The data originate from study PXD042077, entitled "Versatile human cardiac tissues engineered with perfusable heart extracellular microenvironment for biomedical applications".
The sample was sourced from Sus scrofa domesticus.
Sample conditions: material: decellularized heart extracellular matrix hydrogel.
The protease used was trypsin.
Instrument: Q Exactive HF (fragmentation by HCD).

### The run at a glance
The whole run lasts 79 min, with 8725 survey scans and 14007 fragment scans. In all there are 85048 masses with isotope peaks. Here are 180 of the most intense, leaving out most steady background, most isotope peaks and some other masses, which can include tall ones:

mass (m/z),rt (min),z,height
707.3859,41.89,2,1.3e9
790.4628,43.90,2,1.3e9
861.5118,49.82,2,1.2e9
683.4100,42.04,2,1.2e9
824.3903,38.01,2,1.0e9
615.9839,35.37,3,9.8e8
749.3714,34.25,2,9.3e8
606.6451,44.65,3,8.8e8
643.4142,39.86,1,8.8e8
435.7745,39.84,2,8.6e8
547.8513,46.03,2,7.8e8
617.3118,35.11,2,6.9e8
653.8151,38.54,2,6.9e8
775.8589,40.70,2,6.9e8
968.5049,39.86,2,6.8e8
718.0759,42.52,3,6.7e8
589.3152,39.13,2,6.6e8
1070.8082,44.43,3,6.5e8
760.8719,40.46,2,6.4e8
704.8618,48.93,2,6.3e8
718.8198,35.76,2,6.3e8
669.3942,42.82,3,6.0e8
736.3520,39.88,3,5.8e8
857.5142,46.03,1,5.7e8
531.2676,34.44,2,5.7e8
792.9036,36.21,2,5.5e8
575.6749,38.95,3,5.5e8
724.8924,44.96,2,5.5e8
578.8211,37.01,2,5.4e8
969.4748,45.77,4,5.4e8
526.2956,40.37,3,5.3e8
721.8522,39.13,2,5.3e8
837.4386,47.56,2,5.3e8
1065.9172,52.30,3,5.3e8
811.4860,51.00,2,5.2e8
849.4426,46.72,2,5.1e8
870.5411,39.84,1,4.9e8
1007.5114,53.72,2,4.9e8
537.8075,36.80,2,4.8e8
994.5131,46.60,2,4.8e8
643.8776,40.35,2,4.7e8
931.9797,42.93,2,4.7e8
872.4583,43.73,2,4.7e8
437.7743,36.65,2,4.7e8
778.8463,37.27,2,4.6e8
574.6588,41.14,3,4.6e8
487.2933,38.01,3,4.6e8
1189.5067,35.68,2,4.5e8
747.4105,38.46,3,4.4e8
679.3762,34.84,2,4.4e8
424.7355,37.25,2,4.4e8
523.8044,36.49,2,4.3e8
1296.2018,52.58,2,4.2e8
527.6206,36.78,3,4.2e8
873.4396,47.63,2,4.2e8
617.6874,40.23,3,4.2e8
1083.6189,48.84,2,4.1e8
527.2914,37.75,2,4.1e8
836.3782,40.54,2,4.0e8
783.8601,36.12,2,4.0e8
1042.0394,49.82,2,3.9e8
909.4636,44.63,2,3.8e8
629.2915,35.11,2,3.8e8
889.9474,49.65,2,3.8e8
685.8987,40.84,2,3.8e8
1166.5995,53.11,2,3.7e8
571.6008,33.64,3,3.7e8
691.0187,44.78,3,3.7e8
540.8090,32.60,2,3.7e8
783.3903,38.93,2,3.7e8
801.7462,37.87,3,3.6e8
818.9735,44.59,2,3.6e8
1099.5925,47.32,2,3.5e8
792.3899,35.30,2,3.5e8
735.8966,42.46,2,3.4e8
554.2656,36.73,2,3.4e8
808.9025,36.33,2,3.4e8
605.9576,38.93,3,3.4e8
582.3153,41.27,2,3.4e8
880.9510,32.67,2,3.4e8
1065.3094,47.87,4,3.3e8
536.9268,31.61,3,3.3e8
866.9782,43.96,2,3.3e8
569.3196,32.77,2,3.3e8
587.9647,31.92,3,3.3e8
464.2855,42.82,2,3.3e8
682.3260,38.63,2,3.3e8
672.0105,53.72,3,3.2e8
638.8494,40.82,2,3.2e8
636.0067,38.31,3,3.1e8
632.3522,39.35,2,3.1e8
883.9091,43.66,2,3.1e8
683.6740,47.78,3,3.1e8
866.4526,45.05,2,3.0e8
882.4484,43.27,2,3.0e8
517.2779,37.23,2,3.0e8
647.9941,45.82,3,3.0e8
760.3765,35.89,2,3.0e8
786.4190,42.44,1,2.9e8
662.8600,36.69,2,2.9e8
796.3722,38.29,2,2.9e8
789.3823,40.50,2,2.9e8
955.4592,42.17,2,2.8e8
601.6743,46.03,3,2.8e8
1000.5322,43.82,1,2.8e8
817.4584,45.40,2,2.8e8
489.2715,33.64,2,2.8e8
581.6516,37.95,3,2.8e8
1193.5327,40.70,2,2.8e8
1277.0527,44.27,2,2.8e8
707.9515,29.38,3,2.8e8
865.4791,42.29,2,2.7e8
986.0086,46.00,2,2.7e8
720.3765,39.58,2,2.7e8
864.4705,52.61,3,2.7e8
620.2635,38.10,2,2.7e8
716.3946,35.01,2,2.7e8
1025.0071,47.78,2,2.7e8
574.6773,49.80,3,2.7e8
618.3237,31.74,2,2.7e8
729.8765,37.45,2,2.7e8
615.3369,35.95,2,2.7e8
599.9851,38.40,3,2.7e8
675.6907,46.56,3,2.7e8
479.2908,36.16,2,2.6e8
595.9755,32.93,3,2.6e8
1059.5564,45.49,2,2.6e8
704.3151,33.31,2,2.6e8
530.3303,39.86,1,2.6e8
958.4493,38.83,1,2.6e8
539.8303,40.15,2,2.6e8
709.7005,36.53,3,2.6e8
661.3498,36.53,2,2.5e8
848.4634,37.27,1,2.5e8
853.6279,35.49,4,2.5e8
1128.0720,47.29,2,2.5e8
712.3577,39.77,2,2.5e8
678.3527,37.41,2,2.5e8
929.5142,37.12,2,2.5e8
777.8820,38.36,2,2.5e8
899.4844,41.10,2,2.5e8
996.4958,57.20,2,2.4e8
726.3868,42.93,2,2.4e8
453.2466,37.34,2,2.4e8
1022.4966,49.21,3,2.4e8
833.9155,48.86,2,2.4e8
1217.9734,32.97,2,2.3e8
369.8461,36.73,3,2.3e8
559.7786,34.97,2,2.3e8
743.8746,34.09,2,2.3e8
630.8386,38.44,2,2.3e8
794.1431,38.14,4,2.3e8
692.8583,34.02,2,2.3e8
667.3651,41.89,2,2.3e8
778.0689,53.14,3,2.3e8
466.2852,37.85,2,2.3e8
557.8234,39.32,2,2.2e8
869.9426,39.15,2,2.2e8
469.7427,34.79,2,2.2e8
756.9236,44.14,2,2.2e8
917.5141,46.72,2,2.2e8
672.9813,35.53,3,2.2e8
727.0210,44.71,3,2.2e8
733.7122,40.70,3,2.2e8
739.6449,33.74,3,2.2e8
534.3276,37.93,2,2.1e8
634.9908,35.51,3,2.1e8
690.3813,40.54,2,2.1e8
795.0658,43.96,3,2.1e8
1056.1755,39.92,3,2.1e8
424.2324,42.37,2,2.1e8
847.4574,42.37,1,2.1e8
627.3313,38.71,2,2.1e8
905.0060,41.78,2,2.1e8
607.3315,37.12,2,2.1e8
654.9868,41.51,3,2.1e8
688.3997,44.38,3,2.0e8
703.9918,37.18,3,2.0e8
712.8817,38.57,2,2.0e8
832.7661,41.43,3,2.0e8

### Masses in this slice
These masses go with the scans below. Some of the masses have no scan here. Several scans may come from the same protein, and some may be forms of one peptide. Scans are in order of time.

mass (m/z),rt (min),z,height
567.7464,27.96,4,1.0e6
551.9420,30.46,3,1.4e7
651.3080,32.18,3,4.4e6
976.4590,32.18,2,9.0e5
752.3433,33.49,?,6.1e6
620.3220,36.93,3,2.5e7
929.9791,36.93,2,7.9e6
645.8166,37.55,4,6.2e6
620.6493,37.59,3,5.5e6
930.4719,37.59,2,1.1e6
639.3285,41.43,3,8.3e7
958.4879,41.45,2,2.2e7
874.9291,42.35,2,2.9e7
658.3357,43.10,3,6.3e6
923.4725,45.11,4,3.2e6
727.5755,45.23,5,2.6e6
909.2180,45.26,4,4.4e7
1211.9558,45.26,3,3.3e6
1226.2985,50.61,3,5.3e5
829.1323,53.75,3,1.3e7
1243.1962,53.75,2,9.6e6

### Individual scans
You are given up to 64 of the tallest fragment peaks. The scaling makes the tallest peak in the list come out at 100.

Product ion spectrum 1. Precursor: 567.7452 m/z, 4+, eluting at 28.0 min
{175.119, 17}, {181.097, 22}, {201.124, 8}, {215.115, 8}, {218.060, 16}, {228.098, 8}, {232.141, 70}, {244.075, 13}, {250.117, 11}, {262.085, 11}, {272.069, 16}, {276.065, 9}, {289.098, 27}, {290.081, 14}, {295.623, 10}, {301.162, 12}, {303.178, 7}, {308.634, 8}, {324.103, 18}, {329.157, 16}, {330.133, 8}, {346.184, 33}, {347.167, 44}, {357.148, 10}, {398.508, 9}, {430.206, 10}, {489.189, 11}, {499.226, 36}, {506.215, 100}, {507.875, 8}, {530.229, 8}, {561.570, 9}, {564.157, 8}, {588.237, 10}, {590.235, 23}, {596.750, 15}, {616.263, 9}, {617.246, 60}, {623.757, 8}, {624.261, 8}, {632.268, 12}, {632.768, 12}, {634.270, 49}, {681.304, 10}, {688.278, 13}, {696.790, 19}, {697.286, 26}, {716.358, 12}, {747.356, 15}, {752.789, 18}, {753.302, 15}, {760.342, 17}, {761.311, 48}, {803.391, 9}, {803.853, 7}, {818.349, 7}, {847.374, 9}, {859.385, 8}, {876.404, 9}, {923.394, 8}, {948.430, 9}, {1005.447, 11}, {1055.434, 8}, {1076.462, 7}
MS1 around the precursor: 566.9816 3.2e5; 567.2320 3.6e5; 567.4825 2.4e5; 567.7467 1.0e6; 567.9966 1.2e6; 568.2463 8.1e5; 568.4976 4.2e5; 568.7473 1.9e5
Hits:
1. C[+57.0215]GAC[+57.0215]DKTVYHAEEIQC[+57.0215]NGR, probability 0.99
Labelled peaks:
{175.119, 17} y1, {181.097, 22} unassigned, {201.124, 8} internal TV, {215.115, 8} y2-NH3, {218.060, 16} b2, {228.098, 8} unassigned, {232.141, 70} y2, {244.075, 13} unassigned, {250.117, 11} unassigned, {262.085, 11} unassigned, {272.069, 16} unassigned, {276.065, 9} internal C[+57.0215]D, {289.098, 27} b3, {290.081, 14} unassigned, {295.623, 10} unassigned, {301.162, 12} unassigned, {303.178, 7} unassigned, {308.634, 8} unassigned, {324.103, 18} unassigned, {329.157, 16} y3-NH3, {330.133, 8} internal AEE, {346.184, 33} y3, {347.167, 44} unassigned, {357.148, 10} unassigned, {398.508, 9} unassigned, {430.206, 10} unassigned, {489.189, 11} y4-NH3, {499.226, 36} unassigned, {506.215, 100} y4, {507.875, 8} b13+++, {530.229, 8} y9-NH3++, {561.570, 9} unassigned, {564.157, 8} b5, {588.237, 10} b10-NH3++, {590.235, 23} unassigned, {596.750, 15} b10++, {616.263, 9} unassigned, {617.246, 60} y5-NH3, {623.757, 8} b11-NH3++, {624.261, 8} b11-NH3++ isotope, {632.268, 12} b11++, {632.768, 12} b11++ isotope, {634.270, 49} y5, {681.304, 10} unassigned, {688.278, 13} b12-NH3++, {696.790, 19} b12++, {697.286, 26} b12++ isotope, {716.358, 12} unassigned, {747.356, 15} y6, {752.789, 18} b13-NH3++, {753.302, 15} unassigned, {760.342, 17} unassigned, {761.311, 48} b13++, {803.391, 9} unassigned, {803.853, 7} unassigned, {818.349, 7} unassigned, {847.374, 9} unassigned, {859.385, 8} y7-NH3, {876.404, 9} y7, {923.394, 8} unassigned, {948.430, 9} unassigned, {1005.447, 11} y8, {1055.434, 8} b9, {1076.462, 7} unassigned

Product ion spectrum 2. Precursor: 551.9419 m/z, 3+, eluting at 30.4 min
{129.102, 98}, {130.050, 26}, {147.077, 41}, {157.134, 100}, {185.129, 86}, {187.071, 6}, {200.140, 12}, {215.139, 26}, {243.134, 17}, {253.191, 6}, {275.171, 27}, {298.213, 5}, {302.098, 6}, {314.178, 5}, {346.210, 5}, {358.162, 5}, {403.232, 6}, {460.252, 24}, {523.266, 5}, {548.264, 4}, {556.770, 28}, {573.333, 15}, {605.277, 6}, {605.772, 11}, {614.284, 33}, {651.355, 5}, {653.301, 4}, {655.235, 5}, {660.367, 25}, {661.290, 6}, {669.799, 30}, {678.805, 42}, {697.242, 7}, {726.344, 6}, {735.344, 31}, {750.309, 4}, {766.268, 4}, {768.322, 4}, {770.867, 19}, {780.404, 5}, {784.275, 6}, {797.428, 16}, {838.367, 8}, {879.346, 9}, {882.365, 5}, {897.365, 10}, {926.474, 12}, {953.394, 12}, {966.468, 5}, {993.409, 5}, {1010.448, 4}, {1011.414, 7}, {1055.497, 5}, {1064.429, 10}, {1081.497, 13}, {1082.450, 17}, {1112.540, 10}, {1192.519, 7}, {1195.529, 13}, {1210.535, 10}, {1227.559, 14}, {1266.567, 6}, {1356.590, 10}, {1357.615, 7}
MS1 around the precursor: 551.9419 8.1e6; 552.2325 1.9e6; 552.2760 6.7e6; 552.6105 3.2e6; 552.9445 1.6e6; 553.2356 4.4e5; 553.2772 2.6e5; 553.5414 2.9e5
Hits: unknown

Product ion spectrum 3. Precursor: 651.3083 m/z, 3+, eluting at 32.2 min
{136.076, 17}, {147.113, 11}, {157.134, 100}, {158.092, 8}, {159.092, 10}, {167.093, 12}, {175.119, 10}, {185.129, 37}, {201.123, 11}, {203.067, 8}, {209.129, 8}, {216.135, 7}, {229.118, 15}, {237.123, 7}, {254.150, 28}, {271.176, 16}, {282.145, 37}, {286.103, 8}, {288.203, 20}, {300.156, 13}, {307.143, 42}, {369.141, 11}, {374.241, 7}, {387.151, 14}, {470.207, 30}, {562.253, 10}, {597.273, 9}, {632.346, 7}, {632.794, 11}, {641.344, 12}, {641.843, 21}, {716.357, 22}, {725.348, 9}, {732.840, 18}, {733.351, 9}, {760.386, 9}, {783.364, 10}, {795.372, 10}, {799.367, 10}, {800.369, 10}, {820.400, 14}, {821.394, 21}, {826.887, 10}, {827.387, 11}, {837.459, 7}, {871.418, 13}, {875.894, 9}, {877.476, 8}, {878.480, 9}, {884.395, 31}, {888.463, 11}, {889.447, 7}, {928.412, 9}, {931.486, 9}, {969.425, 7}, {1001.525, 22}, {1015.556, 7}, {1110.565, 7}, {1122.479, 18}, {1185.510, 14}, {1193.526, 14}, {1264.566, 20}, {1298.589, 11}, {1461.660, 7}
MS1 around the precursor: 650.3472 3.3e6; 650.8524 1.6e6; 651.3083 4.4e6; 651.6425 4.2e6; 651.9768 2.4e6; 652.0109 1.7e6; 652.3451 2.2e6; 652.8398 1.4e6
Hits:
1. ALDSTTVAAH[+57.0215]ESEIYC[+57.0215]K, probability 0.90
Labelled peaks:
{136.076, 17} Imm-Y, {147.113, 11} y1, {157.134, 100} a2, {158.092, 8} unassigned, {159.092, 10} unassigned, {167.093, 12} unassigned, {175.119, 10} unassigned, {185.129, 37} b2, {201.123, 11} internal TV, {203.067, 8} internal DS, {209.129, 8} unassigned, {216.135, 7} unassigned, {229.118, 15} internal LD, {237.123, 7} unassigned, {254.150, 28} unassigned, {271.176, 16} unassigned, {282.145, 37} b3-H2O, {286.103, 8} unassigned, {288.203, 20} unassigned, {300.156, 13} b3, {307.143, 42} y2, {369.141, 11} unassigned, {374.241, 7} unassigned, {387.151, 14} unassigned, {470.207, 30} y3, {562.253, 10} unassigned, {597.273, 9} y9++, {632.346, 7} unassigned, {632.794, 11} y10++, {641.344, 12} unassigned, {641.843, 21} unassigned, {716.357, 22} unassigned, {725.348, 9} unassigned, {732.840, 18} y12++, {733.351, 9} unassigned, {760.386, 9} unassigned, {783.364, 10} y13++, {795.372, 10} unassigned, {799.367, 10} y6, {800.369, 10} y6 isotope, {820.400, 14} unassigned, {821.394, 21} unassigned, {826.887, 10} y14++, {827.387, 11} y14++ isotope, {837.459, 7} unassigned, {871.418, 13} unassigned, {875.894, 9} y15-NH3++, {877.476, 8} unassigned, {878.480, 9} unassigned, {884.395, 31} y15++, {888.463, 11} unassigned, {889.447, 7} unassigned, {928.412, 9} y7, {931.486, 9} unassigned, {969.425, 7} unassigned, {1001.525, 22} unassigned, {1015.556, 7} unassigned, {1110.565, 7} unassigned, {1122.479, 18} y8, {1185.510, 14} unassigned, {1193.526, 14} y9, {1264.566, 20} y10, {1298.589, 11} unassigned, {1461.660, 7} unassigned

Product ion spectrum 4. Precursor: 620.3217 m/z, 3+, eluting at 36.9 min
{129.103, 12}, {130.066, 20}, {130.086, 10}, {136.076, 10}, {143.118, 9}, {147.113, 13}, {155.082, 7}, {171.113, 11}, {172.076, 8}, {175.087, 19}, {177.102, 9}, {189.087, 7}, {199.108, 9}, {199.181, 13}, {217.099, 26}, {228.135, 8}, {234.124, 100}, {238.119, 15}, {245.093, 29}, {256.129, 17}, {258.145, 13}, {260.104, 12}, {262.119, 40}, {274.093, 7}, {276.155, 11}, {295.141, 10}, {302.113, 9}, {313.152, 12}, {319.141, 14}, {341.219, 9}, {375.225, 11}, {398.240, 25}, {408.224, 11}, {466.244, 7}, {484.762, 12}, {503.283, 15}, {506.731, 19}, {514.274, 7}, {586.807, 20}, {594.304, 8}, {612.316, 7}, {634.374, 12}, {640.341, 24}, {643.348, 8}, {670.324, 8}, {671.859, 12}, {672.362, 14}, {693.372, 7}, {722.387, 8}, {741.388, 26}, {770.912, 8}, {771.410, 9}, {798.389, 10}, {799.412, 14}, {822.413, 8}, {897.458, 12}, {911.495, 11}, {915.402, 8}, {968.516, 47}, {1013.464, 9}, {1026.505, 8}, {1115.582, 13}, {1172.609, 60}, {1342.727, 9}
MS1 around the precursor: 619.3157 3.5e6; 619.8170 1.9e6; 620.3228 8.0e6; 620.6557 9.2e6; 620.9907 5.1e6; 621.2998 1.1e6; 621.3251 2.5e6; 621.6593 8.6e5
Hits:
1. NFGPTGIGFGGLTHQVEK, probability 0.99
Labelled peaks:
{129.103, 12} y1-H2O, {130.066, 20} y2-NH3++, {130.086, 10} y1-NH3, {136.076, 10} unassigned, {143.118, 9} internal GI-CO, {147.113, 13} y1, {155.082, 7} internal GP, {171.113, 11} internal GI, {172.076, 8} unassigned, {175.087, 19} unassigned, {177.102, 9} unassigned, {189.087, 7} unassigned, {199.108, 9} internal PT, {199.181, 13} unassigned, {217.099, 26} unassigned, {228.135, 8} internal QV, {234.124, 100} a2, {238.119, 15} internal GPT-H2O, {245.093, 29} b2-NH3, {256.129, 17} internal GPT, {258.145, 13} y2-H2O, {260.104, 12} unassigned, {262.119, 40} b2, {274.093, 7} unassigned, {276.155, 11} y2, {295.141, 10} unassigned, {302.113, 9} b3-NH3, {313.152, 12} internal GPTG, {319.141, 14} b3, {341.219, 9} unassigned, {375.225, 11} y3, {398.240, 25} unassigned, {408.224, 11} unassigned, {466.244, 7} internal THQV, {484.762, 12} y9++, {503.283, 15} y4, {506.731, 19} unassigned, {514.274, 7} y15+++, {586.807, 20} y11++, {594.304, 8} unassigned, {612.316, 7} unassigned, {634.374, 12} unassigned, {640.341, 24} y5, {643.348, 8} y12++, {670.324, 8} b7-NH3, {671.859, 12} y13++, {672.362, 14} y13++ isotope, {693.372, 7} unassigned, {722.387, 8} y14++, {741.388, 26} y6, {770.912, 8} y15++, {771.410, 9} y15++ isotope, {798.389, 10} unassigned, {799.412, 14} unassigned, {822.413, 8} unassigned, {897.458, 12} unassigned, {911.495, 11} y8, {915.402, 8} unassigned, {968.516, 47} y9, {1013.464, 9} unassigned, {1026.505, 8} unassigned, {1115.582, 13} y10, {1172.609, 60} y11, {1342.727, 9} unassigned

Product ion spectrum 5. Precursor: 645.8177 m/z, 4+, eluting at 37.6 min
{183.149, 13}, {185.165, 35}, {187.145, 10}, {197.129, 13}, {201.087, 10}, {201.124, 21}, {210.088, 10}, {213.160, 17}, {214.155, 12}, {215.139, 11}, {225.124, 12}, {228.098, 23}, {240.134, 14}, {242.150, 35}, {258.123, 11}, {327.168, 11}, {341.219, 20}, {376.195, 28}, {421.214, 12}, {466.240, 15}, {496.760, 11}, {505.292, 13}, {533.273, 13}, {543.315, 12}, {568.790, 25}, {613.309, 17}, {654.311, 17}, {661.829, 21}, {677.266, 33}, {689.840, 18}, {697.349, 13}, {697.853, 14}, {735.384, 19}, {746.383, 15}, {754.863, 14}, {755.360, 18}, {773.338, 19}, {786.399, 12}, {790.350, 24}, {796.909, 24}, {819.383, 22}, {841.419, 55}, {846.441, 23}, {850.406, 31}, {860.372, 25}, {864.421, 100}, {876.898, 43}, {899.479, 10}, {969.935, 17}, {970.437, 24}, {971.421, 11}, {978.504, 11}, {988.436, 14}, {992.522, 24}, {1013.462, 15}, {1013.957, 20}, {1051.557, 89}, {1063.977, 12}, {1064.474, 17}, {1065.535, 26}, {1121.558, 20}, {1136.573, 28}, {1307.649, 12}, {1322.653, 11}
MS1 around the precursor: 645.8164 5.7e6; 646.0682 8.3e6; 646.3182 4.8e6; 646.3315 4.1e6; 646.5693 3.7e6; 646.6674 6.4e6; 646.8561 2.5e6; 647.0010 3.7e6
Hits:
1. VLQLTSWDEDAWASKDTEAMKR, probability 0.99
Labelled peaks:
{183.149, 13} unassigned, {185.165, 35} a2, {187.145, 10} unassigned, {197.129, 13} unassigned, {201.087, 10} unassigned, {201.124, 21} unassigned, {210.088, 10} unassigned, {213.160, 17} b2, {214.155, 12} unassigned, {215.139, 11} unassigned, {225.124, 12} unassigned, {228.098, 23} unassigned, {240.134, 14} unassigned, {242.150, 35} unassigned, {258.123, 11} unassigned, {327.168, 11} unassigned, {341.219, 20} b3, {376.195, 28} unassigned, {421.214, 12} unassigned, {466.240, 15} unassigned, {496.760, 11} unassigned, {505.292, 13} y4, {533.273, 13} y9++, {543.315, 12} unassigned, {568.790, 25} y10++, {613.309, 17} unassigned, {654.311, 17} unassigned, {661.829, 21} y11++, {677.266, 33} unassigned, {689.840, 18} unassigned, {697.349, 13} y12++, {697.853, 14} y12++ isotope, {735.384, 19} y6, {746.383, 15} unassigned, {754.863, 14} y13++, {755.360, 18} y13++ isotope, {773.338, 19} unassigned, {786.399, 12} unassigned, {790.350, 24} unassigned, {796.909, 24} unassigned, {819.383, 22} y14++, {841.419, 55} unassigned, {846.441, 23} unassigned, {850.406, 31} y7, {860.372, 25} unassigned, {864.421, 100} unassigned, {876.898, 43} y15++, {899.479, 10} unassigned, {969.935, 17} y16++, {970.437, 24} y16++ isotope, {971.421, 11} unassigned, {978.504, 11} y8, {988.436, 14} unassigned, {992.522, 24} unassigned, {1013.462, 15} y17++, {1013.957, 20} y17++ isotope, {1051.557, 89} unassigned, {1063.977, 12} y18++, {1064.474, 17} y18++ isotope, {1065.535, 26} y9, {1121.558, 20} unassigned, {1136.573, 28} y10, {1307.649, 12} unassigned, {1322.653, 11} y11

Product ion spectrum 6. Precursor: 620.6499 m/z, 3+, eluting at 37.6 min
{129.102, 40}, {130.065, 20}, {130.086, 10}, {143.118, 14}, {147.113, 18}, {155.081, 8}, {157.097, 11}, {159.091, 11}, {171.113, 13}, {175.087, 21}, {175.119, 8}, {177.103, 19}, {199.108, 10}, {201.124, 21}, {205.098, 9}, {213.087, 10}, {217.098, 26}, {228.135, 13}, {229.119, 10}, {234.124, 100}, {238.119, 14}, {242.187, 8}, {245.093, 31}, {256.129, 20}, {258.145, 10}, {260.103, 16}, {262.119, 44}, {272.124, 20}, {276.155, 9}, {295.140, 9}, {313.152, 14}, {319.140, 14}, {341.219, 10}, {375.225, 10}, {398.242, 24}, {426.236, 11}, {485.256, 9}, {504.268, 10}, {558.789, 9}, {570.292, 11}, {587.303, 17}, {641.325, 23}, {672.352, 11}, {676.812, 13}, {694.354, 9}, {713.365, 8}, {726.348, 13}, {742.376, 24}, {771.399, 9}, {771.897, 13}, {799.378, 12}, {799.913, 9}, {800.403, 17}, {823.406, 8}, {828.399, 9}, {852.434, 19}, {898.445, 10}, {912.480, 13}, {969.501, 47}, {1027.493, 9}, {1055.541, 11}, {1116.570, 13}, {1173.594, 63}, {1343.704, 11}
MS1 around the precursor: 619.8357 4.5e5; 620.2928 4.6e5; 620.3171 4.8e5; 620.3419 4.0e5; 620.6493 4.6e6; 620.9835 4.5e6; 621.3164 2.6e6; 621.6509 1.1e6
Relative to scan 4, this peptide measures about 0.98 Da heavier. Recurring here: that scan's b2, b3, y1, y2 and y3. Shifted by that mass: scan 4's y4 to 504.268, y5 to 641.325, y6 to 742.376, y8 to 912.480, y9 to 969.501.
Hits:
1. NFGPTGIGFGGLTHQ[+0.9840]VEK, probability 0.99
Labelled peaks:
{129.102, 40} y1-H2O, {130.065, 20} unassigned, {130.086, 10} y1-NH3, {143.118, 14} internal GI-CO, {147.113, 18} y1, {155.081, 8} internal GP, {157.097, 11} unassigned, {159.091, 11} unassigned, {171.113, 13} internal GI, {175.087, 21} unassigned, {175.119, 8} unassigned, {177.103, 19} internal FG-CO, {199.108, 10} internal PT, {201.124, 21} internal Q[+0.9840]V-CO, {205.098, 9} internal FG, {213.087, 10} unassigned, {217.098, 26} unassigned, {228.135, 13} internal GIG, {229.119, 10} internal Q[+0.9840]V, {234.124, 100} a2, {238.119, 14} internal GPT-H2O, {242.187, 8} unassigned, {245.093, 31} b2-NH3, {256.129, 20} internal GPT, {258.145, 10} y2-H2O, {260.103, 16} unassigned, {262.119, 44} b2, {272.124, 20} unassigned, {276.155, 9} y2, {295.140, 9} unassigned, {313.152, 14} internal GPTG, {319.140, 14} b3, {341.219, 10} unassigned, {375.225, 10} y3, {398.242, 24} unassigned, {426.236, 11} internal PTGIG, {485.256, 9} y9++, {504.268, 10} y4, {558.789, 9} y10++, {570.292, 11} unassigned, {587.303, 17} y11++, {641.325, 23} y5, {672.352, 11} y13++, {676.812, 13} unassigned, {694.354, 9} unassigned, {713.365, 8} unassigned, {726.348, 13} unassigned, {742.376, 24} y6, {771.399, 9} y15++, {771.897, 13} y15++ isotope, {799.378, 12} unassigned, {799.913, 9} y16++, {800.403, 17} unassigned, {823.406, 8} unassigned, {828.399, 9} unassigned, {852.434, 19} unassigned, {898.445, 10} unassigned, {912.480, 13} y8, {969.501, 47} y9, {1027.493, 9} unassigned, {1055.541, 11} unassigned, {1116.570, 13} y10, {1173.594, 63} y11, {1343.704, 11} y13

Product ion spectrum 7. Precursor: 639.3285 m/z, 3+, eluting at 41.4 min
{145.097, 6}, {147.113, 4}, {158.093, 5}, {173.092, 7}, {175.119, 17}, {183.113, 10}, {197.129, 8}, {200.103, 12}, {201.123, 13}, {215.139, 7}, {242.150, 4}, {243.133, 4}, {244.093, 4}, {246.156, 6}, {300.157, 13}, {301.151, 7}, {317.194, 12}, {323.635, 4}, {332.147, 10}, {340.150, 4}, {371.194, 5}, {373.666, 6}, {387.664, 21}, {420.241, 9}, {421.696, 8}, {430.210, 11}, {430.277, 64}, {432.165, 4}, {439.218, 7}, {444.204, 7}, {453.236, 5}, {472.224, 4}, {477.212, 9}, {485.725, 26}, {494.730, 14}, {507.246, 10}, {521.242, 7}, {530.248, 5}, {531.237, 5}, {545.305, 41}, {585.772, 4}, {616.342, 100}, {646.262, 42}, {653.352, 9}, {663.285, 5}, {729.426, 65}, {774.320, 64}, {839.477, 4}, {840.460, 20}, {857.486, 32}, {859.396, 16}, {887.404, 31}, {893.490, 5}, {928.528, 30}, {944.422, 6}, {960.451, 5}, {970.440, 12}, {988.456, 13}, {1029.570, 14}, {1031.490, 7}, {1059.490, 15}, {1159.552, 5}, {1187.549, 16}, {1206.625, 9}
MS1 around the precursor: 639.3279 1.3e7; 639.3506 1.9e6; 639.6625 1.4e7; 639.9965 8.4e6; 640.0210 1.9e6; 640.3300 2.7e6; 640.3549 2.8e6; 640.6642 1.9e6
Hits:
1. C[+57.0215]DRVDQLTAQLADLAAR, probability 0.99
Labelled peaks:
{145.097, 6} internal TA-CO, {147.113, 4} unassigned, {158.093, 5} y1-NH3, {173.092, 7} internal TA, {175.119, 17} y1, {183.113, 10} unassigned, {197.129, 8} internal LT-H2O, {200.103, 12} internal AQ, {201.123, 13} unassigned, {215.139, 7} internal LT, {242.150, 4} internal QL, {243.133, 4} unassigned, {244.093, 4} internal DQ, {246.156, 6} y2, {300.157, 13} internal LAD, {301.151, 7} internal TAQ, {317.194, 12} y3, {323.635, 4} b5++, {332.147, 10} unassigned, {340.150, 4} unassigned, {371.194, 5} internal ADLA, {373.666, 6} unassigned, {387.664, 21} b6++, {420.241, 9} y8-H2O++, {421.696, 8} unassigned, {430.210, 11} unassigned, {430.277, 64} y4, {432.165, 4} b3, {439.218, 7} unassigned, {444.204, 7} b7++, {453.236, 5} unassigned, {472.224, 4} unassigned, {477.212, 9} unassigned, {485.725, 26} b8-H2O++, {494.730, 14} b8++, {507.246, 10} unassigned, {521.242, 7} b9-H2O++, {530.248, 5} b9++, {531.237, 5} b4, {545.305, 41} y5, {585.772, 4} unassigned, {616.342, 100} y6, {646.262, 42} b5, {653.352, 9} unassigned, {663.285, 5} unassigned, {729.426, 65} y7, {774.320, 64} b6, {839.477, 4} y8-H2O, {840.460, 20} y8-NH3, {857.486, 32} y8, {859.396, 16} unassigned, {887.404, 31} b7, {893.490, 5} unassigned, {928.528, 30} y9, {944.422, 6} unassigned, {960.451, 5} a8, {970.440, 12} b8-H2O, {988.456, 13} b8, {1029.570, 14} y10, {1031.490, 7} a9, {1059.490, 15} b9, {1159.552, 5} a10, {1187.549, 16} b10, {1206.625, 9} unassigned

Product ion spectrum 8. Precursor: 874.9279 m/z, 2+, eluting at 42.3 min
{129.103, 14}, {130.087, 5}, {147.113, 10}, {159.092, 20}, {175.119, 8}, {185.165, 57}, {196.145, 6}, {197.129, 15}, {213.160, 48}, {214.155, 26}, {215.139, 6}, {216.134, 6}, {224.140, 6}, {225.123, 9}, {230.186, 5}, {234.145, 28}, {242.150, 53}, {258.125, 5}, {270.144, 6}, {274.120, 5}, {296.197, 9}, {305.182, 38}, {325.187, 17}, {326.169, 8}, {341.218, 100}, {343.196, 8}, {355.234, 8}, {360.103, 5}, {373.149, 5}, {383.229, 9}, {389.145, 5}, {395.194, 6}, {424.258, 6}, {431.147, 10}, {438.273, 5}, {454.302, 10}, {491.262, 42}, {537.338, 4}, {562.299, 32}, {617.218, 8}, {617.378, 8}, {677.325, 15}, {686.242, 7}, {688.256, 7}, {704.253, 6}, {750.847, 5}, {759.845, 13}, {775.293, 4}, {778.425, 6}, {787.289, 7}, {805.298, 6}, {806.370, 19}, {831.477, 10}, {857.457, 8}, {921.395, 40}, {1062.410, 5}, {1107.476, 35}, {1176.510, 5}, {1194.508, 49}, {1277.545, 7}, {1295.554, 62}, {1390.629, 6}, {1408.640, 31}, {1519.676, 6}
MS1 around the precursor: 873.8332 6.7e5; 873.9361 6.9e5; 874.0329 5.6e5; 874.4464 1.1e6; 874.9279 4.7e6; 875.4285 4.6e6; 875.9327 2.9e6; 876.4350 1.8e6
Relative to scan 5, this peptide measures about 831.40 Da lighter. Shared peaks include that scan's b2 and b3. Moved by the same mass: that scan's y11 to 491.262 (y4 here).
Hits:
1. VLQLTSWDEDAWASK, probability 0.99
Labelled peaks:
{129.103, 14} y1-H2O, {130.087, 5} y1-NH3, {147.113, 10} y1, {159.092, 20} Imm-W, {175.119, 8} unassigned, {185.165, 57} a2, {196.145, 6} unassigned, {197.129, 15} internal LT-H2O, {213.160, 48} b2, {214.155, 26} internal LQ-CO, {215.139, 6} internal LT, {216.134, 6} y2-H2O, {224.140, 6} unassigned, {225.123, 9} unassigned, {230.186, 5} unassigned, {234.145, 28} y2, {242.150, 53} internal LQ, {258.125, 5} internal AW, {270.144, 6} unassigned, {274.120, 5} internal SW, {296.197, 9} unassigned, {305.182, 38} y3, {325.187, 17} internal QLT-H2O, {326.169, 8} unassigned, {341.218, 100} b3, {343.196, 8} internal QLT, {355.234, 8} internal LQL, {360.103, 5} internal DED, {373.149, 5} internal DAW, {383.229, 9} unassigned, {389.145, 5} internal SWD, {395.194, 6} unassigned, {424.258, 6} unassigned, {431.147, 10} unassigned, {438.273, 5} unassigned, {454.302, 10} b4, {491.262, 42} y4, {537.338, 4} b5-H2O, {562.299, 32} y5, {617.218, 8} unassigned, {617.378, 8} unassigned, {677.325, 15} y6, {686.242, 7} unassigned, {688.256, 7} unassigned, {704.253, 6} unassigned, {750.847, 5} unassigned, {759.845, 13} y13-H2O++, {775.293, 4} unassigned, {778.425, 6} unassigned, {787.289, 7} unassigned, {805.298, 6} unassigned, {806.370, 19} y7, {831.477, 10} unassigned, {857.457, 8} unassigned, {921.395, 40} y8, {1062.410, 5} unassigned, {1107.476, 35} y9, {1176.510, 5} unassigned, {1194.508, 49} y10, {1277.545, 7} y11-H2O, {1295.554, 62} y11, {1390.629, 6} y12-H2O, {1408.640, 31} y12, {1519.676, 6} y13-NH3

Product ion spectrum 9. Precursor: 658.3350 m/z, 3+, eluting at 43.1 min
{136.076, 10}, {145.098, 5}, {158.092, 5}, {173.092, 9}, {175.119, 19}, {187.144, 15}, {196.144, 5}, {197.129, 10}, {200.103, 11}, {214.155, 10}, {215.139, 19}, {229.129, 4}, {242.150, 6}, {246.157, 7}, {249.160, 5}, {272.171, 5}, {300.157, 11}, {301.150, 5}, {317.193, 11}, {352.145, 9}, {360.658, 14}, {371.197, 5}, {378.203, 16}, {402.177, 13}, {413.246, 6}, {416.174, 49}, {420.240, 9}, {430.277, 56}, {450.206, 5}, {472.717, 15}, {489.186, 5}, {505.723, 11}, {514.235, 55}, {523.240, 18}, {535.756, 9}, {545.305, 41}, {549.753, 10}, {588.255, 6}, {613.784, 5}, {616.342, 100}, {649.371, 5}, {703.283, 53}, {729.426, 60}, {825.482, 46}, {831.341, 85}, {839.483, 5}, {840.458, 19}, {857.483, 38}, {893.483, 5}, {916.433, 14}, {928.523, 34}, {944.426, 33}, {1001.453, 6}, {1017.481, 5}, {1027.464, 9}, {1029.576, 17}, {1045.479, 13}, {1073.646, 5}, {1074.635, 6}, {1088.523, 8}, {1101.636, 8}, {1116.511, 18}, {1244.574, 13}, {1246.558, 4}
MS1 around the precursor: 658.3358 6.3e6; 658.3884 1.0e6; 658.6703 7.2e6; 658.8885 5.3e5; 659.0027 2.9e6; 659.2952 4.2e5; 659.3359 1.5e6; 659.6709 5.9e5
Compared with scan 7, this peptide measures about 57.02 Da heavier. Shared peaks include that scan's y3, y4, y5, y6, y7, y8, y9 and y10. Moved by the same mass, divided by the ion's charge: that scan's b3 to 489.186, b4 to 588.255, b5 to 703.283, b5++ to 352.145, b6 to 831.341.
Hits:
1. [+57.0215]-C[+57.0215]DRVDQLTAQLADLAAR, probability 0.65
Labelled peaks:
{136.076, 10} unassigned, {145.098, 5} internal TA-CO, {158.092, 5} y1-NH3, {173.092, 9} internal TA, {175.119, 19} y1, {187.144, 15} internal LT-CO, {196.144, 5} unassigned, {197.129, 10} internal LT-H2O, {200.103, 11} internal AQ, {214.155, 10} internal QL-CO, {215.139, 19} internal LT, {229.129, 4} y2-NH3, {242.150, 6} internal QL, {246.157, 7} y2, {249.160, 5} unassigned, {272.171, 5} unassigned, {300.157, 11} internal LAD, {301.150, 5} internal TAQ, {317.193, 11} y3, {352.145, 9} b5++, {360.658, 14} unassigned, {371.197, 5} unassigned, {378.203, 16} unassigned, {402.177, 13} unassigned, {413.246, 6} unassigned, {416.174, 49} b6++, {420.240, 9} y8-H2O++, {430.277, 56} y4, {450.206, 5} unassigned, {472.717, 15} b7++, {489.186, 5} b3, {505.723, 11} unassigned, {514.235, 55} b8-H2O++, {523.240, 18} b8++, {535.756, 9} unassigned, {545.305, 41} y5, {549.753, 10} b9-H2O++, {588.255, 6} b4, {613.784, 5} b10-H2O++, {616.342, 100} y6, {649.371, 5} unassigned, {703.283, 53} b5, {729.426, 60} y7, {825.482, 46} unassigned, {831.341, 85} b6, {839.483, 5} unassigned, {840.458, 19} y8-NH3, {857.483, 38} y8, {893.483, 5} unassigned, {916.433, 14} a7, {928.523, 34} y9, {944.426, 33} b7, {1001.453, 6} unassigned, {1017.481, 5} a8, {1027.464, 9} b8-H2O, {1029.576, 17} y10, {1045.479, 13} b8, {1073.646, 5} unassigned, {1074.635, 6} unassigned, {1088.523, 8} a9, {1101.636, 8} unassigned, {1116.511, 18} b9, {1244.574, 13} b10, {1246.558, 4} unassigned

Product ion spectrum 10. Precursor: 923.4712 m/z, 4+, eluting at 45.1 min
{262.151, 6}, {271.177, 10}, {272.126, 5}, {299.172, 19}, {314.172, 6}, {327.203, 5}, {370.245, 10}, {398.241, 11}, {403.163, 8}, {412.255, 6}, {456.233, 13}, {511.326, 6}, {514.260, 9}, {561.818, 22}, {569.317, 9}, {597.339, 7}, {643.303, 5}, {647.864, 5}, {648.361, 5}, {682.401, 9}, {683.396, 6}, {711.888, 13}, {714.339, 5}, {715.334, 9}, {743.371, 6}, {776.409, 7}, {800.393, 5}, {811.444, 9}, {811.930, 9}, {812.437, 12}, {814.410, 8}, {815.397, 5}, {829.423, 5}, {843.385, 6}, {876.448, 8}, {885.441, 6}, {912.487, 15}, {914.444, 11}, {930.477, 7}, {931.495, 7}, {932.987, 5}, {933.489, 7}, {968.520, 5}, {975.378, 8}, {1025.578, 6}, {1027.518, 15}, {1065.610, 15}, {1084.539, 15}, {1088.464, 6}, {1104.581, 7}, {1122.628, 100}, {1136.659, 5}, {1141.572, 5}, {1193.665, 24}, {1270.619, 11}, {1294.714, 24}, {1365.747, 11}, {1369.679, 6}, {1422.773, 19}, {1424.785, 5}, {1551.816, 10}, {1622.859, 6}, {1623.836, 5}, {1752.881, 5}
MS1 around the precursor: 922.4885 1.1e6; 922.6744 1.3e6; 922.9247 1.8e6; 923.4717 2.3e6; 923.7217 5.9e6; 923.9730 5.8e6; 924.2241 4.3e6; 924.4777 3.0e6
Hits:
1. VAAGVLC[+57.0215]ELAQDKEAAEAIEAEGATAPLTELLH[+57.0215]SR, probability 0.90
Labelled peaks:
{262.151, 6} y2, {271.177, 10} a4, {272.126, 5} internal EAA, {299.172, 19} b4, {314.172, 6} internal ELA, {327.203, 5} unassigned, {370.245, 10} a5, {398.241, 11} b5, {403.163, 8} internal LC[+57.0215]E, {412.255, 6} unassigned, {456.233, 13} y3, {511.326, 6} b6, {514.260, 9} unassigned, {561.818, 22} y9++, {569.317, 9} y4, {597.339, 7} y10++, {643.303, 5} unassigned, {647.864, 5} y11++, {648.361, 5} y11++ isotope, {682.401, 9} y5, {683.396, 6} unassigned, {711.888, 13} y13++, {714.339, 5} unassigned, {715.334, 9} unassigned, {743.371, 6} unassigned, {776.409, 7} y14++, {800.393, 5} b8, {811.444, 9} y6, {811.930, 9} y15++, {812.437, 12} y15++ isotope, {814.410, 8} unassigned, {815.397, 5} unassigned, {829.423, 5} unassigned, {843.385, 6} unassigned, {876.448, 8} y16++, {885.441, 6} unassigned, {912.487, 15} y7, {914.444, 11} unassigned, {930.477, 7} unassigned, {931.495, 7} unassigned, {932.987, 5} y17++, {933.489, 7} y17++ isotope, {968.520, 5} y18++, {975.378, 8} unassigned, {1025.578, 6} y8, {1027.518, 15} unassigned, {1065.610, 15} unassigned, {1084.539, 15} unassigned, {1088.464, 6} unassigned, {1104.581, 7} unassigned, {1122.628, 100} y9, {1136.659, 5} unassigned, {1141.572, 5} unassigned, {1193.665, 24} y10, {1270.619, 11} unassigned, {1294.714, 24} y11, {1365.747, 11} y12, {1369.679, 6} unassigned, {1422.773, 19} y13, {1424.785, 5} unassigned, {1551.816, 10} y14, {1622.859, 6} y15, {1623.836, 5} unassigned, {1752.881, 5} unassigned

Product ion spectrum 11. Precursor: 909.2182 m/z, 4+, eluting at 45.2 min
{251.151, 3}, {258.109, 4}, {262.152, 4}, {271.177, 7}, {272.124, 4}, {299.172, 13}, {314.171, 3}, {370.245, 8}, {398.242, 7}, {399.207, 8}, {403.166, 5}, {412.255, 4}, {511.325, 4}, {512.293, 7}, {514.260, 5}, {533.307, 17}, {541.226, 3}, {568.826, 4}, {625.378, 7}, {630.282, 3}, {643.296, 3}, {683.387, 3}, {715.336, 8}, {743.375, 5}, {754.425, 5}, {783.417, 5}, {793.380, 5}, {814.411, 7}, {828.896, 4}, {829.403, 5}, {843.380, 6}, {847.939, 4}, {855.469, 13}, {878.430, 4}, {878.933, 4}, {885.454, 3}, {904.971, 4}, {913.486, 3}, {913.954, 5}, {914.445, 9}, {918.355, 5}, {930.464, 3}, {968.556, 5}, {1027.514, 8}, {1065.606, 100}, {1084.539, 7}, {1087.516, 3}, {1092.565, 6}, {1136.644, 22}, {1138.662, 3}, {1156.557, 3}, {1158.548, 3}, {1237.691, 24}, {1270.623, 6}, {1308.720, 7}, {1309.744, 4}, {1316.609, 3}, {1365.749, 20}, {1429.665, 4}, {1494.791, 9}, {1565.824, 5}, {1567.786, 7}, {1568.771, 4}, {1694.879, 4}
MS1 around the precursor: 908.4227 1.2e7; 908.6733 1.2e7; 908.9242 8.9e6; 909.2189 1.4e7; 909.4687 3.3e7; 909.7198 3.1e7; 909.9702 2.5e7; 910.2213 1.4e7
Compared with scan 10, this peptide measures about 57.01 Da lighter. Recurring here: scan 10's b4, b5, b6 and y2. Shifted by that mass: that scan's y4 to 512.293, y5 to 625.378, y6 to 754.425, y7 to 855.469, y8 to 968.556.
Hits:
1. VAAGVLC[+57.0215]ELAQDKEAAEAIEAEGATAPLTELLHSR, probability 0.99
Labelled peaks:
{251.151, 3} internal LH, {258.109, 4} internal AEG, {262.152, 4} y2, {271.177, 7} a4, {272.124, 4} internal EAA, {299.172, 13} b4, {314.171, 3} internal ELA, {370.245, 8} a5, {398.242, 7} b5, {399.207, 8} y3, {403.166, 5} internal LC[+57.0215]E, {412.255, 4} unassigned, {511.325, 4} b6, {512.293, 7} y4, {514.260, 5} unassigned, {533.307, 17} y9++, {541.226, 3} unassigned, {568.826, 4} y10++, {625.378, 7} y5, {630.282, 3} unassigned, {643.296, 3} unassigned, {683.387, 3} unassigned, {715.336, 8} unassigned, {743.375, 5} unassigned, {754.425, 5} y6, {783.417, 5} y15++, {793.380, 5} unassigned, {814.411, 7} unassigned, {828.896, 4} unassigned, {829.403, 5} unassigned, {843.380, 6} unassigned, {847.939, 4} y16++, {855.469, 13} y7, {878.430, 4} b17++, {878.933, 4} b17++ isotope, {885.454, 3} unassigned, {904.971, 4} precursor-NH3++++, {913.486, 3} b9, {913.954, 5} b18++, {914.445, 9} unassigned, {918.355, 5} unassigned, {930.464, 3} unassigned, {968.556, 5} y8, {1027.514, 8} unassigned, {1065.606, 100} y9, {1084.539, 7} unassigned, {1087.516, 3} unassigned, {1092.565, 6} unassigned, {1136.644, 22} y10, {1138.662, 3} unassigned, {1156.557, 3} unassigned, {1158.548, 3} unassigned, {1237.691, 24} y11, {1270.623, 6} unassigned, {1308.720, 7} y12, {1309.744, 4} unassigned, {1316.609, 3} unassigned, {1365.749, 20} y13, {1429.665, 4} unassigned, {1494.791, 9} y14, {1565.824, 5} y15, {1567.786, 7} unassigned, {1568.771, 4} unassigned, {1694.879, 4} y16
Likely also present: DTDHFSSQISGTFGQFYQDVVWGPPAAADDSKR, charge 4, m/z 908.17; its peaks: 918.355: b8, 930.464: y9, 1027.514: y10, 1084.539: y11, 1270.623: y12

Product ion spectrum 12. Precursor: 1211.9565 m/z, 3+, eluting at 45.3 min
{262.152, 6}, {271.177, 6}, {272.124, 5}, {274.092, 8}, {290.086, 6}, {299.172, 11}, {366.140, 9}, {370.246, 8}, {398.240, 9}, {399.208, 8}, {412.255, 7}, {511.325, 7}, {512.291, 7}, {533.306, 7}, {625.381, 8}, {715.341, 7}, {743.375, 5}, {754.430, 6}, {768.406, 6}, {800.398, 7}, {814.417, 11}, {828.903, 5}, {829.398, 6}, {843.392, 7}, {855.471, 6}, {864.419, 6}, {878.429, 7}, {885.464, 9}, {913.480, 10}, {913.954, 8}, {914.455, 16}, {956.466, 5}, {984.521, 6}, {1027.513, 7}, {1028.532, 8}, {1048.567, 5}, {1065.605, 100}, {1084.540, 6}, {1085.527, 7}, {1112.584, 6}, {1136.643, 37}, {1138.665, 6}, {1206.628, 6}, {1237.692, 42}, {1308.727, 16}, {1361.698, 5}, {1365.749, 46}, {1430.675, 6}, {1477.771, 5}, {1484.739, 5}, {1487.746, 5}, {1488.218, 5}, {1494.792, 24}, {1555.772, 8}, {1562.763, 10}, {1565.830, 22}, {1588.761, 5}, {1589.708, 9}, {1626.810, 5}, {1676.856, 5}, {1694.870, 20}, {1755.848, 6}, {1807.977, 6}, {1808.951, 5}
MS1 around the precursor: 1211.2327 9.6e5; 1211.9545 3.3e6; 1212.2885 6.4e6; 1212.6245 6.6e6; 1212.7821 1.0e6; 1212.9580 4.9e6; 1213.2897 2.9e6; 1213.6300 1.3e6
Same neutral mass as scan 11, in a different charge state and at about the same time. The peaks in common include that scan's y9++, y10, y11, y12, y13, y14, y15 and y16.
Hits:
1. VAAGVLC[+57.0215]ELAQDKEAAEAIEAEGATAPLTELLHSR, probability 0.99
Labelled peaks:
{262.152, 6} y2, {271.177, 6} a4, {272.124, 5} internal EAA, {274.092, 8} unassigned, {290.086, 6} unassigned, {299.172, 11} b4, {366.140, 9} unassigned, {370.246, 8} a5, {398.240, 9} b5, {399.208, 8} y3, {412.255, 7} unassigned, {511.325, 7} b6, {512.291, 7} y4, {533.306, 7} y9++, {625.381, 8} y5, {715.341, 7} unassigned, {743.375, 5} unassigned, {754.430, 6} y6, {768.406, 6} unassigned, {800.398, 7} b8, {814.417, 11} unassigned, {828.903, 5} unassigned, {829.398, 6} unassigned, {843.392, 7} unassigned, {855.471, 6} y7, {864.419, 6} unassigned, {878.429, 7} b17++, {885.464, 9} unassigned, {913.480, 10} b9, {913.954, 8} b18++, {914.455, 16} b18++ isotope, {956.466, 5} unassigned, {984.521, 6} b10, {1027.513, 7} unassigned, {1028.532, 8} unassigned, {1048.567, 5} y9-NH3, {1065.605, 100} y9, {1084.540, 6} unassigned, {1085.527, 7} unassigned, {1112.584, 6} b11, {1136.643, 37} y10, {1138.665, 6} unassigned, {1206.628, 6} unassigned, {1237.692, 42} y11, {1308.727, 16} y12, {1361.698, 5} unassigned, {1365.749, 46} y13, {1430.675, 6} unassigned, {1477.771, 5} y14-NH3, {1484.739, 5} b14, {1487.746, 5} unassigned, {1488.218, 5} unassigned, {1494.792, 24} y14, {1555.772, 8} b15, {1562.763, 10} unassigned, {1565.830, 22} y15, {1588.761, 5} unassigned, {1589.708, 9} unassigned, {1626.810, 5} b16, {1676.856, 5} y16-H2O, {1694.870, 20} y16, {1755.848, 6} b17, {1807.977, 6} unassigned, {1808.951, 5} unassigned

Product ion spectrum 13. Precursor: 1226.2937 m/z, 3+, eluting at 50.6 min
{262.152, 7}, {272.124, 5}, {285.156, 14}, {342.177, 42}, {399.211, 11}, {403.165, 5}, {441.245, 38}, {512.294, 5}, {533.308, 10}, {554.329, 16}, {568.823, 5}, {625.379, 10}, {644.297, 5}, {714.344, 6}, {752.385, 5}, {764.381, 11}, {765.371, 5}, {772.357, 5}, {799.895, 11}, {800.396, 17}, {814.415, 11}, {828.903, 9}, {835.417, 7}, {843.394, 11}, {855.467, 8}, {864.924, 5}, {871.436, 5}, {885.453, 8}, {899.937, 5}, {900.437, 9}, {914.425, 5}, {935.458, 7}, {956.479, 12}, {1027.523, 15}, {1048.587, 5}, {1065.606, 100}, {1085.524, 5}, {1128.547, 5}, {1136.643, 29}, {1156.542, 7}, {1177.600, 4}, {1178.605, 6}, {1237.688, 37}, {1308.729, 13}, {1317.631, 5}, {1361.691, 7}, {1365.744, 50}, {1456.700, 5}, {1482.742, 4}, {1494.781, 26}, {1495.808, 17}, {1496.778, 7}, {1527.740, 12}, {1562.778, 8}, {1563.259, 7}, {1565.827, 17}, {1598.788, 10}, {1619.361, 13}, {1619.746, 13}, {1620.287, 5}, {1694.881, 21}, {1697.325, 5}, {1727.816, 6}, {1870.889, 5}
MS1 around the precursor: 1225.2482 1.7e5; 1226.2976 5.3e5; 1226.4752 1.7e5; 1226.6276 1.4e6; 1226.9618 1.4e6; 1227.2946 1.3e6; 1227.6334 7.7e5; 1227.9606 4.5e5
Against scan 12, the neutral mass is about 43.01 Da heavier. Recurring here: scan 12's y9++, y10, y11, y12, y13, y14, y15 and y16. Shifted by that mass: that scan's b4 to 342.177, b5 to 441.245, b6 to 554.329, b8 to 843.394, b9 to 956.479.
Hits:
1. [+43.0058]-VAAGVLC[+57.0215]ELAQDKEAAEAIEAEGATAPLTELLHSR, probability 0.90
Labelled peaks:
{262.152, 7} y2, {272.124, 5} internal EAA, {285.156, 14} b3, {342.177, 42} b4, {399.211, 11} y3, {403.165, 5} internal LC[+57.0215]E, {441.245, 38} b5, {512.294, 5} y4, {533.308, 10} y9++, {554.329, 16} b6, {568.823, 5} y10++, {625.379, 10} y5, {644.297, 5} unassigned, {714.344, 6} unassigned, {752.385, 5} unassigned, {764.381, 11} b14++, {765.371, 5} unassigned, {772.357, 5} unassigned, {799.895, 11} b15++, {800.396, 17} b15++ isotope, {814.415, 11} unassigned, {828.903, 9} unassigned, {835.417, 7} b16++, {843.394, 11} b8, {855.467, 8} y7, {864.924, 5} unassigned, {871.436, 5} unassigned, {885.453, 8} unassigned, {899.937, 5} b17++, {900.437, 9} b17++ isotope, {914.425, 5} unassigned, {935.458, 7} b18++, {956.479, 12} b9, {1027.523, 15} b10, {1048.587, 5} y9-NH3, {1065.606, 100} y9, {1085.524, 5} unassigned, {1128.547, 5} unassigned, {1136.643, 29} y10, {1156.542, 7} b22++, {1177.600, 4} unassigned, {1178.605, 6} unassigned, {1237.688, 37} y11, {1308.729, 13} y12, {1317.631, 5} unassigned, {1361.691, 7} unassigned, {1365.744, 50} y13, {1456.700, 5} unassigned, {1482.742, 4} unassigned, {1494.781, 26} y14, {1495.808, 17} unassigned, {1496.778, 7} unassigned, {1527.740, 12} b14, {1562.778, 8} unassigned, {1563.259, 7} unassigned, {1565.827, 17} y15, {1598.788, 10} b15, {1619.361, 13} unassigned, {1619.746, 13} unassigned, {1620.287, 5} unassigned, {1694.881, 21} y16, {1697.325, 5} unassigned, {1727.816, 6} unassigned, {1870.889, 5} unassigned

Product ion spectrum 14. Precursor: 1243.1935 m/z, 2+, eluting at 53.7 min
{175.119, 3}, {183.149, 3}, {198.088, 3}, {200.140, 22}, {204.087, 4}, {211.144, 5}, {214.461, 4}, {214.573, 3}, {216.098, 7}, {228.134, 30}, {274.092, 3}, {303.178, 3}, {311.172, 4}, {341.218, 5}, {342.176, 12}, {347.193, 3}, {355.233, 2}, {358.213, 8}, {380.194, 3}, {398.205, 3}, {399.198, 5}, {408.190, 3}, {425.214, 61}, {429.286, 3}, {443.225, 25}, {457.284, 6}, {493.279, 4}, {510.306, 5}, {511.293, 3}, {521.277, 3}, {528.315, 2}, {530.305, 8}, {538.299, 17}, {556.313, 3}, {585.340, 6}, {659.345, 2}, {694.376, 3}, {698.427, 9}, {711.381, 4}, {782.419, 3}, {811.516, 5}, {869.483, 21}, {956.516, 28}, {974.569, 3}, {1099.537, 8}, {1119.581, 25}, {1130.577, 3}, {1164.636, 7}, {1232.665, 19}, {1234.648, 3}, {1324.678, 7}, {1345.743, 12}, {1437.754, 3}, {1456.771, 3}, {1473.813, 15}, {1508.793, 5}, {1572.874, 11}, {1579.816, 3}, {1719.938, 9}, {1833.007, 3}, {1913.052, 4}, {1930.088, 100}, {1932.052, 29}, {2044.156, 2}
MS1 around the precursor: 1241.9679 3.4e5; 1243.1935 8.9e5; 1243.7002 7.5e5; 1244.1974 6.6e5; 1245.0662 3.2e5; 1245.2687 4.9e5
Hits:
1. [+57.0215]-GLNTIPLFVQLLYSPIENIQR, probability 0.75
Labelled peaks:
{175.119, 3} y1, {183.149, 3} internal IP-CO, {198.088, 3} internal NT-H2O, {200.140, 22} a2, {204.087, 4} unassigned, {211.144, 5} internal IP, {214.461, 4} unassigned, {214.573, 3} unassigned, {216.098, 7} internal NT, {228.134, 30} b2, {274.092, 3} unassigned, {303.178, 3} y2, {311.172, 4} unassigned, {341.218, 5} internal VQL, {342.176, 12} b3, {347.193, 3} unassigned, {355.233, 2} internal QLL, {358.213, 8} internal PLF, {380.194, 3} unassigned, {398.205, 3} unassigned, {399.198, 5} unassigned, {408.190, 3} unassigned, {425.214, 61} b4-H2O, {429.286, 3} unassigned, {443.225, 25} b4, {457.284, 6} internal PLFV, {493.279, 4} unassigned, {510.306, 5} unassigned, {511.293, 3} unassigned, {521.277, 3} unassigned, {528.315, 2} a5, {530.305, 8} y4, {538.299, 17} b5-H2O, {556.313, 3} b5, {585.340, 6} internal PLFVQ, {659.345, 2} y5, {694.376, 3} unassigned, {698.427, 9} internal PLFVQL, {711.381, 4} unassigned, {782.419, 3} unassigned, {811.516, 5} unassigned, {869.483, 21} y7, {956.516, 28} y8, {974.569, 3} unassigned, {1099.537, 8} unassigned, {1119.581, 25} y9, {1130.577, 3} unassigned, {1164.636, 7} unassigned, {1232.665, 19} y10, {1234.648, 3} unassigned, {1324.678, 7} unassigned, {1345.743, 12} y11, {1437.754, 3} unassigned, {1456.771, 3} y12-NH3, {1473.813, 15} y12, {1508.793, 5} unassigned, {1572.874, 11} y13, {1579.816, 3} unassigned, {1719.938, 9} y14, {1833.007, 3} unassigned, {1913.052, 4} y16-NH3, {1930.088, 100} y16, {1932.052, 29} unassigned, {2044.156, 2} unassigned

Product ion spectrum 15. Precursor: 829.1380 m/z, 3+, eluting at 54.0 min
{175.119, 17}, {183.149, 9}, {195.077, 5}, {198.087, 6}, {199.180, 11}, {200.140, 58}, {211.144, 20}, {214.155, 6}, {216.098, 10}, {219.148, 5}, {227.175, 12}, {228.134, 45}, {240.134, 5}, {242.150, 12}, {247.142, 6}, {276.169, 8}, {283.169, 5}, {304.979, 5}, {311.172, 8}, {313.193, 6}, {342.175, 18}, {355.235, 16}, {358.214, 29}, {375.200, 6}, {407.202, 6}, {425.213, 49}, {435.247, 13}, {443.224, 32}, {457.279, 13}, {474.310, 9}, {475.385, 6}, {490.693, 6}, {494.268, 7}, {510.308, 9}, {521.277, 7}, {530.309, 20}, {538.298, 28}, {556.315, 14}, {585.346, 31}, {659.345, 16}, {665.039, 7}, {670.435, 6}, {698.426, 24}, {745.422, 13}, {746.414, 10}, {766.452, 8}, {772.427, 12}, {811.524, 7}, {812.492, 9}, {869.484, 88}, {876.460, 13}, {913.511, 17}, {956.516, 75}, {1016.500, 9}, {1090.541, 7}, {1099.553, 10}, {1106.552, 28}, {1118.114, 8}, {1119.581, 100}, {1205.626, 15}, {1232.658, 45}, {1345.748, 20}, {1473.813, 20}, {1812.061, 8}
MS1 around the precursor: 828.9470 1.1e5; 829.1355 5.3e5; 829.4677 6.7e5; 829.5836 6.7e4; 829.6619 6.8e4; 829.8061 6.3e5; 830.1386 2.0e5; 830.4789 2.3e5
Hits:
1. [+57.0215]-GLNTIPLFVQLLYSPIENIQR, probability 0.40
Labelled peaks:
{175.119, 17} y1, {183.149, 9} internal IP-CO, {195.077, 5} unassigned, {198.087, 6} internal NT-H2O, {199.180, 11} internal LL-CO, {200.140, 58} a2, {211.144, 20} internal IP, {214.155, 6} internal QL-CO, {216.098, 10} internal NT, {219.148, 5} internal FV-CO, {227.175, 12} internal LL, {228.134, 45} b2, {240.134, 5} unassigned, {242.150, 12} internal QL, {247.142, 6} internal FV, {276.169, 8} unassigned, {283.169, 5} unassigned, {304.979, 5} unassigned, {311.172, 8} unassigned, {313.193, 6} unassigned, {342.175, 18} b3, {355.235, 16} internal QLL, {358.214, 29} internal PLF, {375.200, 6} internal FVQ, {407.202, 6} unassigned, {425.213, 49} b4-H2O, {435.247, 13} y7++, {443.224, 32} b4, {457.279, 13} internal PLFV, {474.310, 9} unassigned, {475.385, 6} unassigned, {490.693, 6} unassigned, {494.268, 7} unassigned, {510.308, 9} unassigned, {521.277, 7} unassigned, {530.309, 20} y4, {538.298, 28} b5-H2O, {556.315, 14} b5, {585.346, 31} unassigned, {659.345, 16} y5, {665.039, 7} unassigned, {670.435, 6} unassigned, {698.426, 24} internal PLFVQL, {745.422, 13} unassigned, {746.414, 10} unassigned, {766.452, 8} b7, {772.427, 12} y6, {811.524, 7} unassigned, {812.492, 9} unassigned, {869.484, 88} y7, {876.460, 13} unassigned, {913.511, 17} b8, {956.516, 75} y8, {1016.500, 9} unassigned, {1090.541, 7} unassigned, {1099.553, 10} unassigned, {1106.552, 28} unassigned, {1118.114, 8} unassigned, {1119.581, 100} y9, {1205.626, 15} unassigned, {1232.658, 45} y10, {1345.748, 20} y11, {1473.813, 20} y12, {1812.061, 8} unassigned

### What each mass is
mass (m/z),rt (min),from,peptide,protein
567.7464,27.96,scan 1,C[+57.0215]GAC[+57.0215]DKTVYHAEEIQC[+57.0215]NGR,CSRP3
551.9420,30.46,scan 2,unassigned,-
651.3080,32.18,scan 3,ALDSTTVAAH[+57.0215]ESEIYC[+57.0215]K,CSRP3
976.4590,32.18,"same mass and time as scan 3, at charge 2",ALDSTTVAAH[+57.0215]ESEIYC[+57.0215]K,CSRP3
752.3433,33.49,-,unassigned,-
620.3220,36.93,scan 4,NFGPTGIGFGGLTHQVEK,CSRP3
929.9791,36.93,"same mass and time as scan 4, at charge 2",NFGPTGIGFGGLTHQVEK,CSRP3
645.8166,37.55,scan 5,VLQLTSWDEDAWASKDTEAMKR,a variant or close relative of VCL
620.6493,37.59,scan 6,NFGPTGIGFGGLTHQ[+0.9840]VEK,CSRP3
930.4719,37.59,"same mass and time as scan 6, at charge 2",NFGPTGIGFGGLTHQ[+0.9840]VEK,CSRP3
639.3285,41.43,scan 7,C[+57.0215]DRVDQLTAQLADLAAR,VCL
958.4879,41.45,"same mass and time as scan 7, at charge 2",C[+57.0215]DRVDQLTAQLADLAAR,VCL
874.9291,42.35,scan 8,VLQLTSWDEDAWASK,VCL
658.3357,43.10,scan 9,[+57.0215]-C[+57.0215]DRVDQLTAQLADLAAR (uncertain),"VCL, if the peptide is right"
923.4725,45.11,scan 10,VAAGVLC[+57.0215]ELAQDKEAAEAIEAEGATAPLTELLH[+57.0215]SR,CTNNB1
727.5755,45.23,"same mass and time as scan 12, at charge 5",VAAGVLC[+57.0215]ELAQDKEAAEAIEAEGATAPLTELLHSR,CTNNB1
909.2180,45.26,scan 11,VAAGVLC[+57.0215]ELAQDKEAAEAIEAEGATAPLTELLHSR,CTNNB1
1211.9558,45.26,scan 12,VAAGVLC[+57.0215]ELAQDKEAAEAIEAEGATAPLTELLHSR,CTNNB1
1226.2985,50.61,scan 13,[+43.0058]-VAAGVLC[+57.0215]ELAQDKEAAEAIEAEGATAPLTELLHSR,CTNNB1
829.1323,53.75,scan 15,[+57.0215]-GLNTIPLFVQLLYSPIENIQR (only a guess),"CTNNB1, if the peptide is right"
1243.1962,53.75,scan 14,[+57.0215]-GLNTIPLFVQLLYSPIENIQR (uncertain),"CTNNB1, if the peptide is right"

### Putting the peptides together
- Scans 1, 3, 4 and 6: 3 peptides of Cysteine and glycine rich protein 3 (CSRP3, F6Q6A7). These scans cover residues 10-28, 43-59 and 181-198 of its 200 residues.
- Scans 5, 7 and 8: 3 peptides of Vinculin (VCL, P26234) or of its close relatives. Scan 9 may belong here too.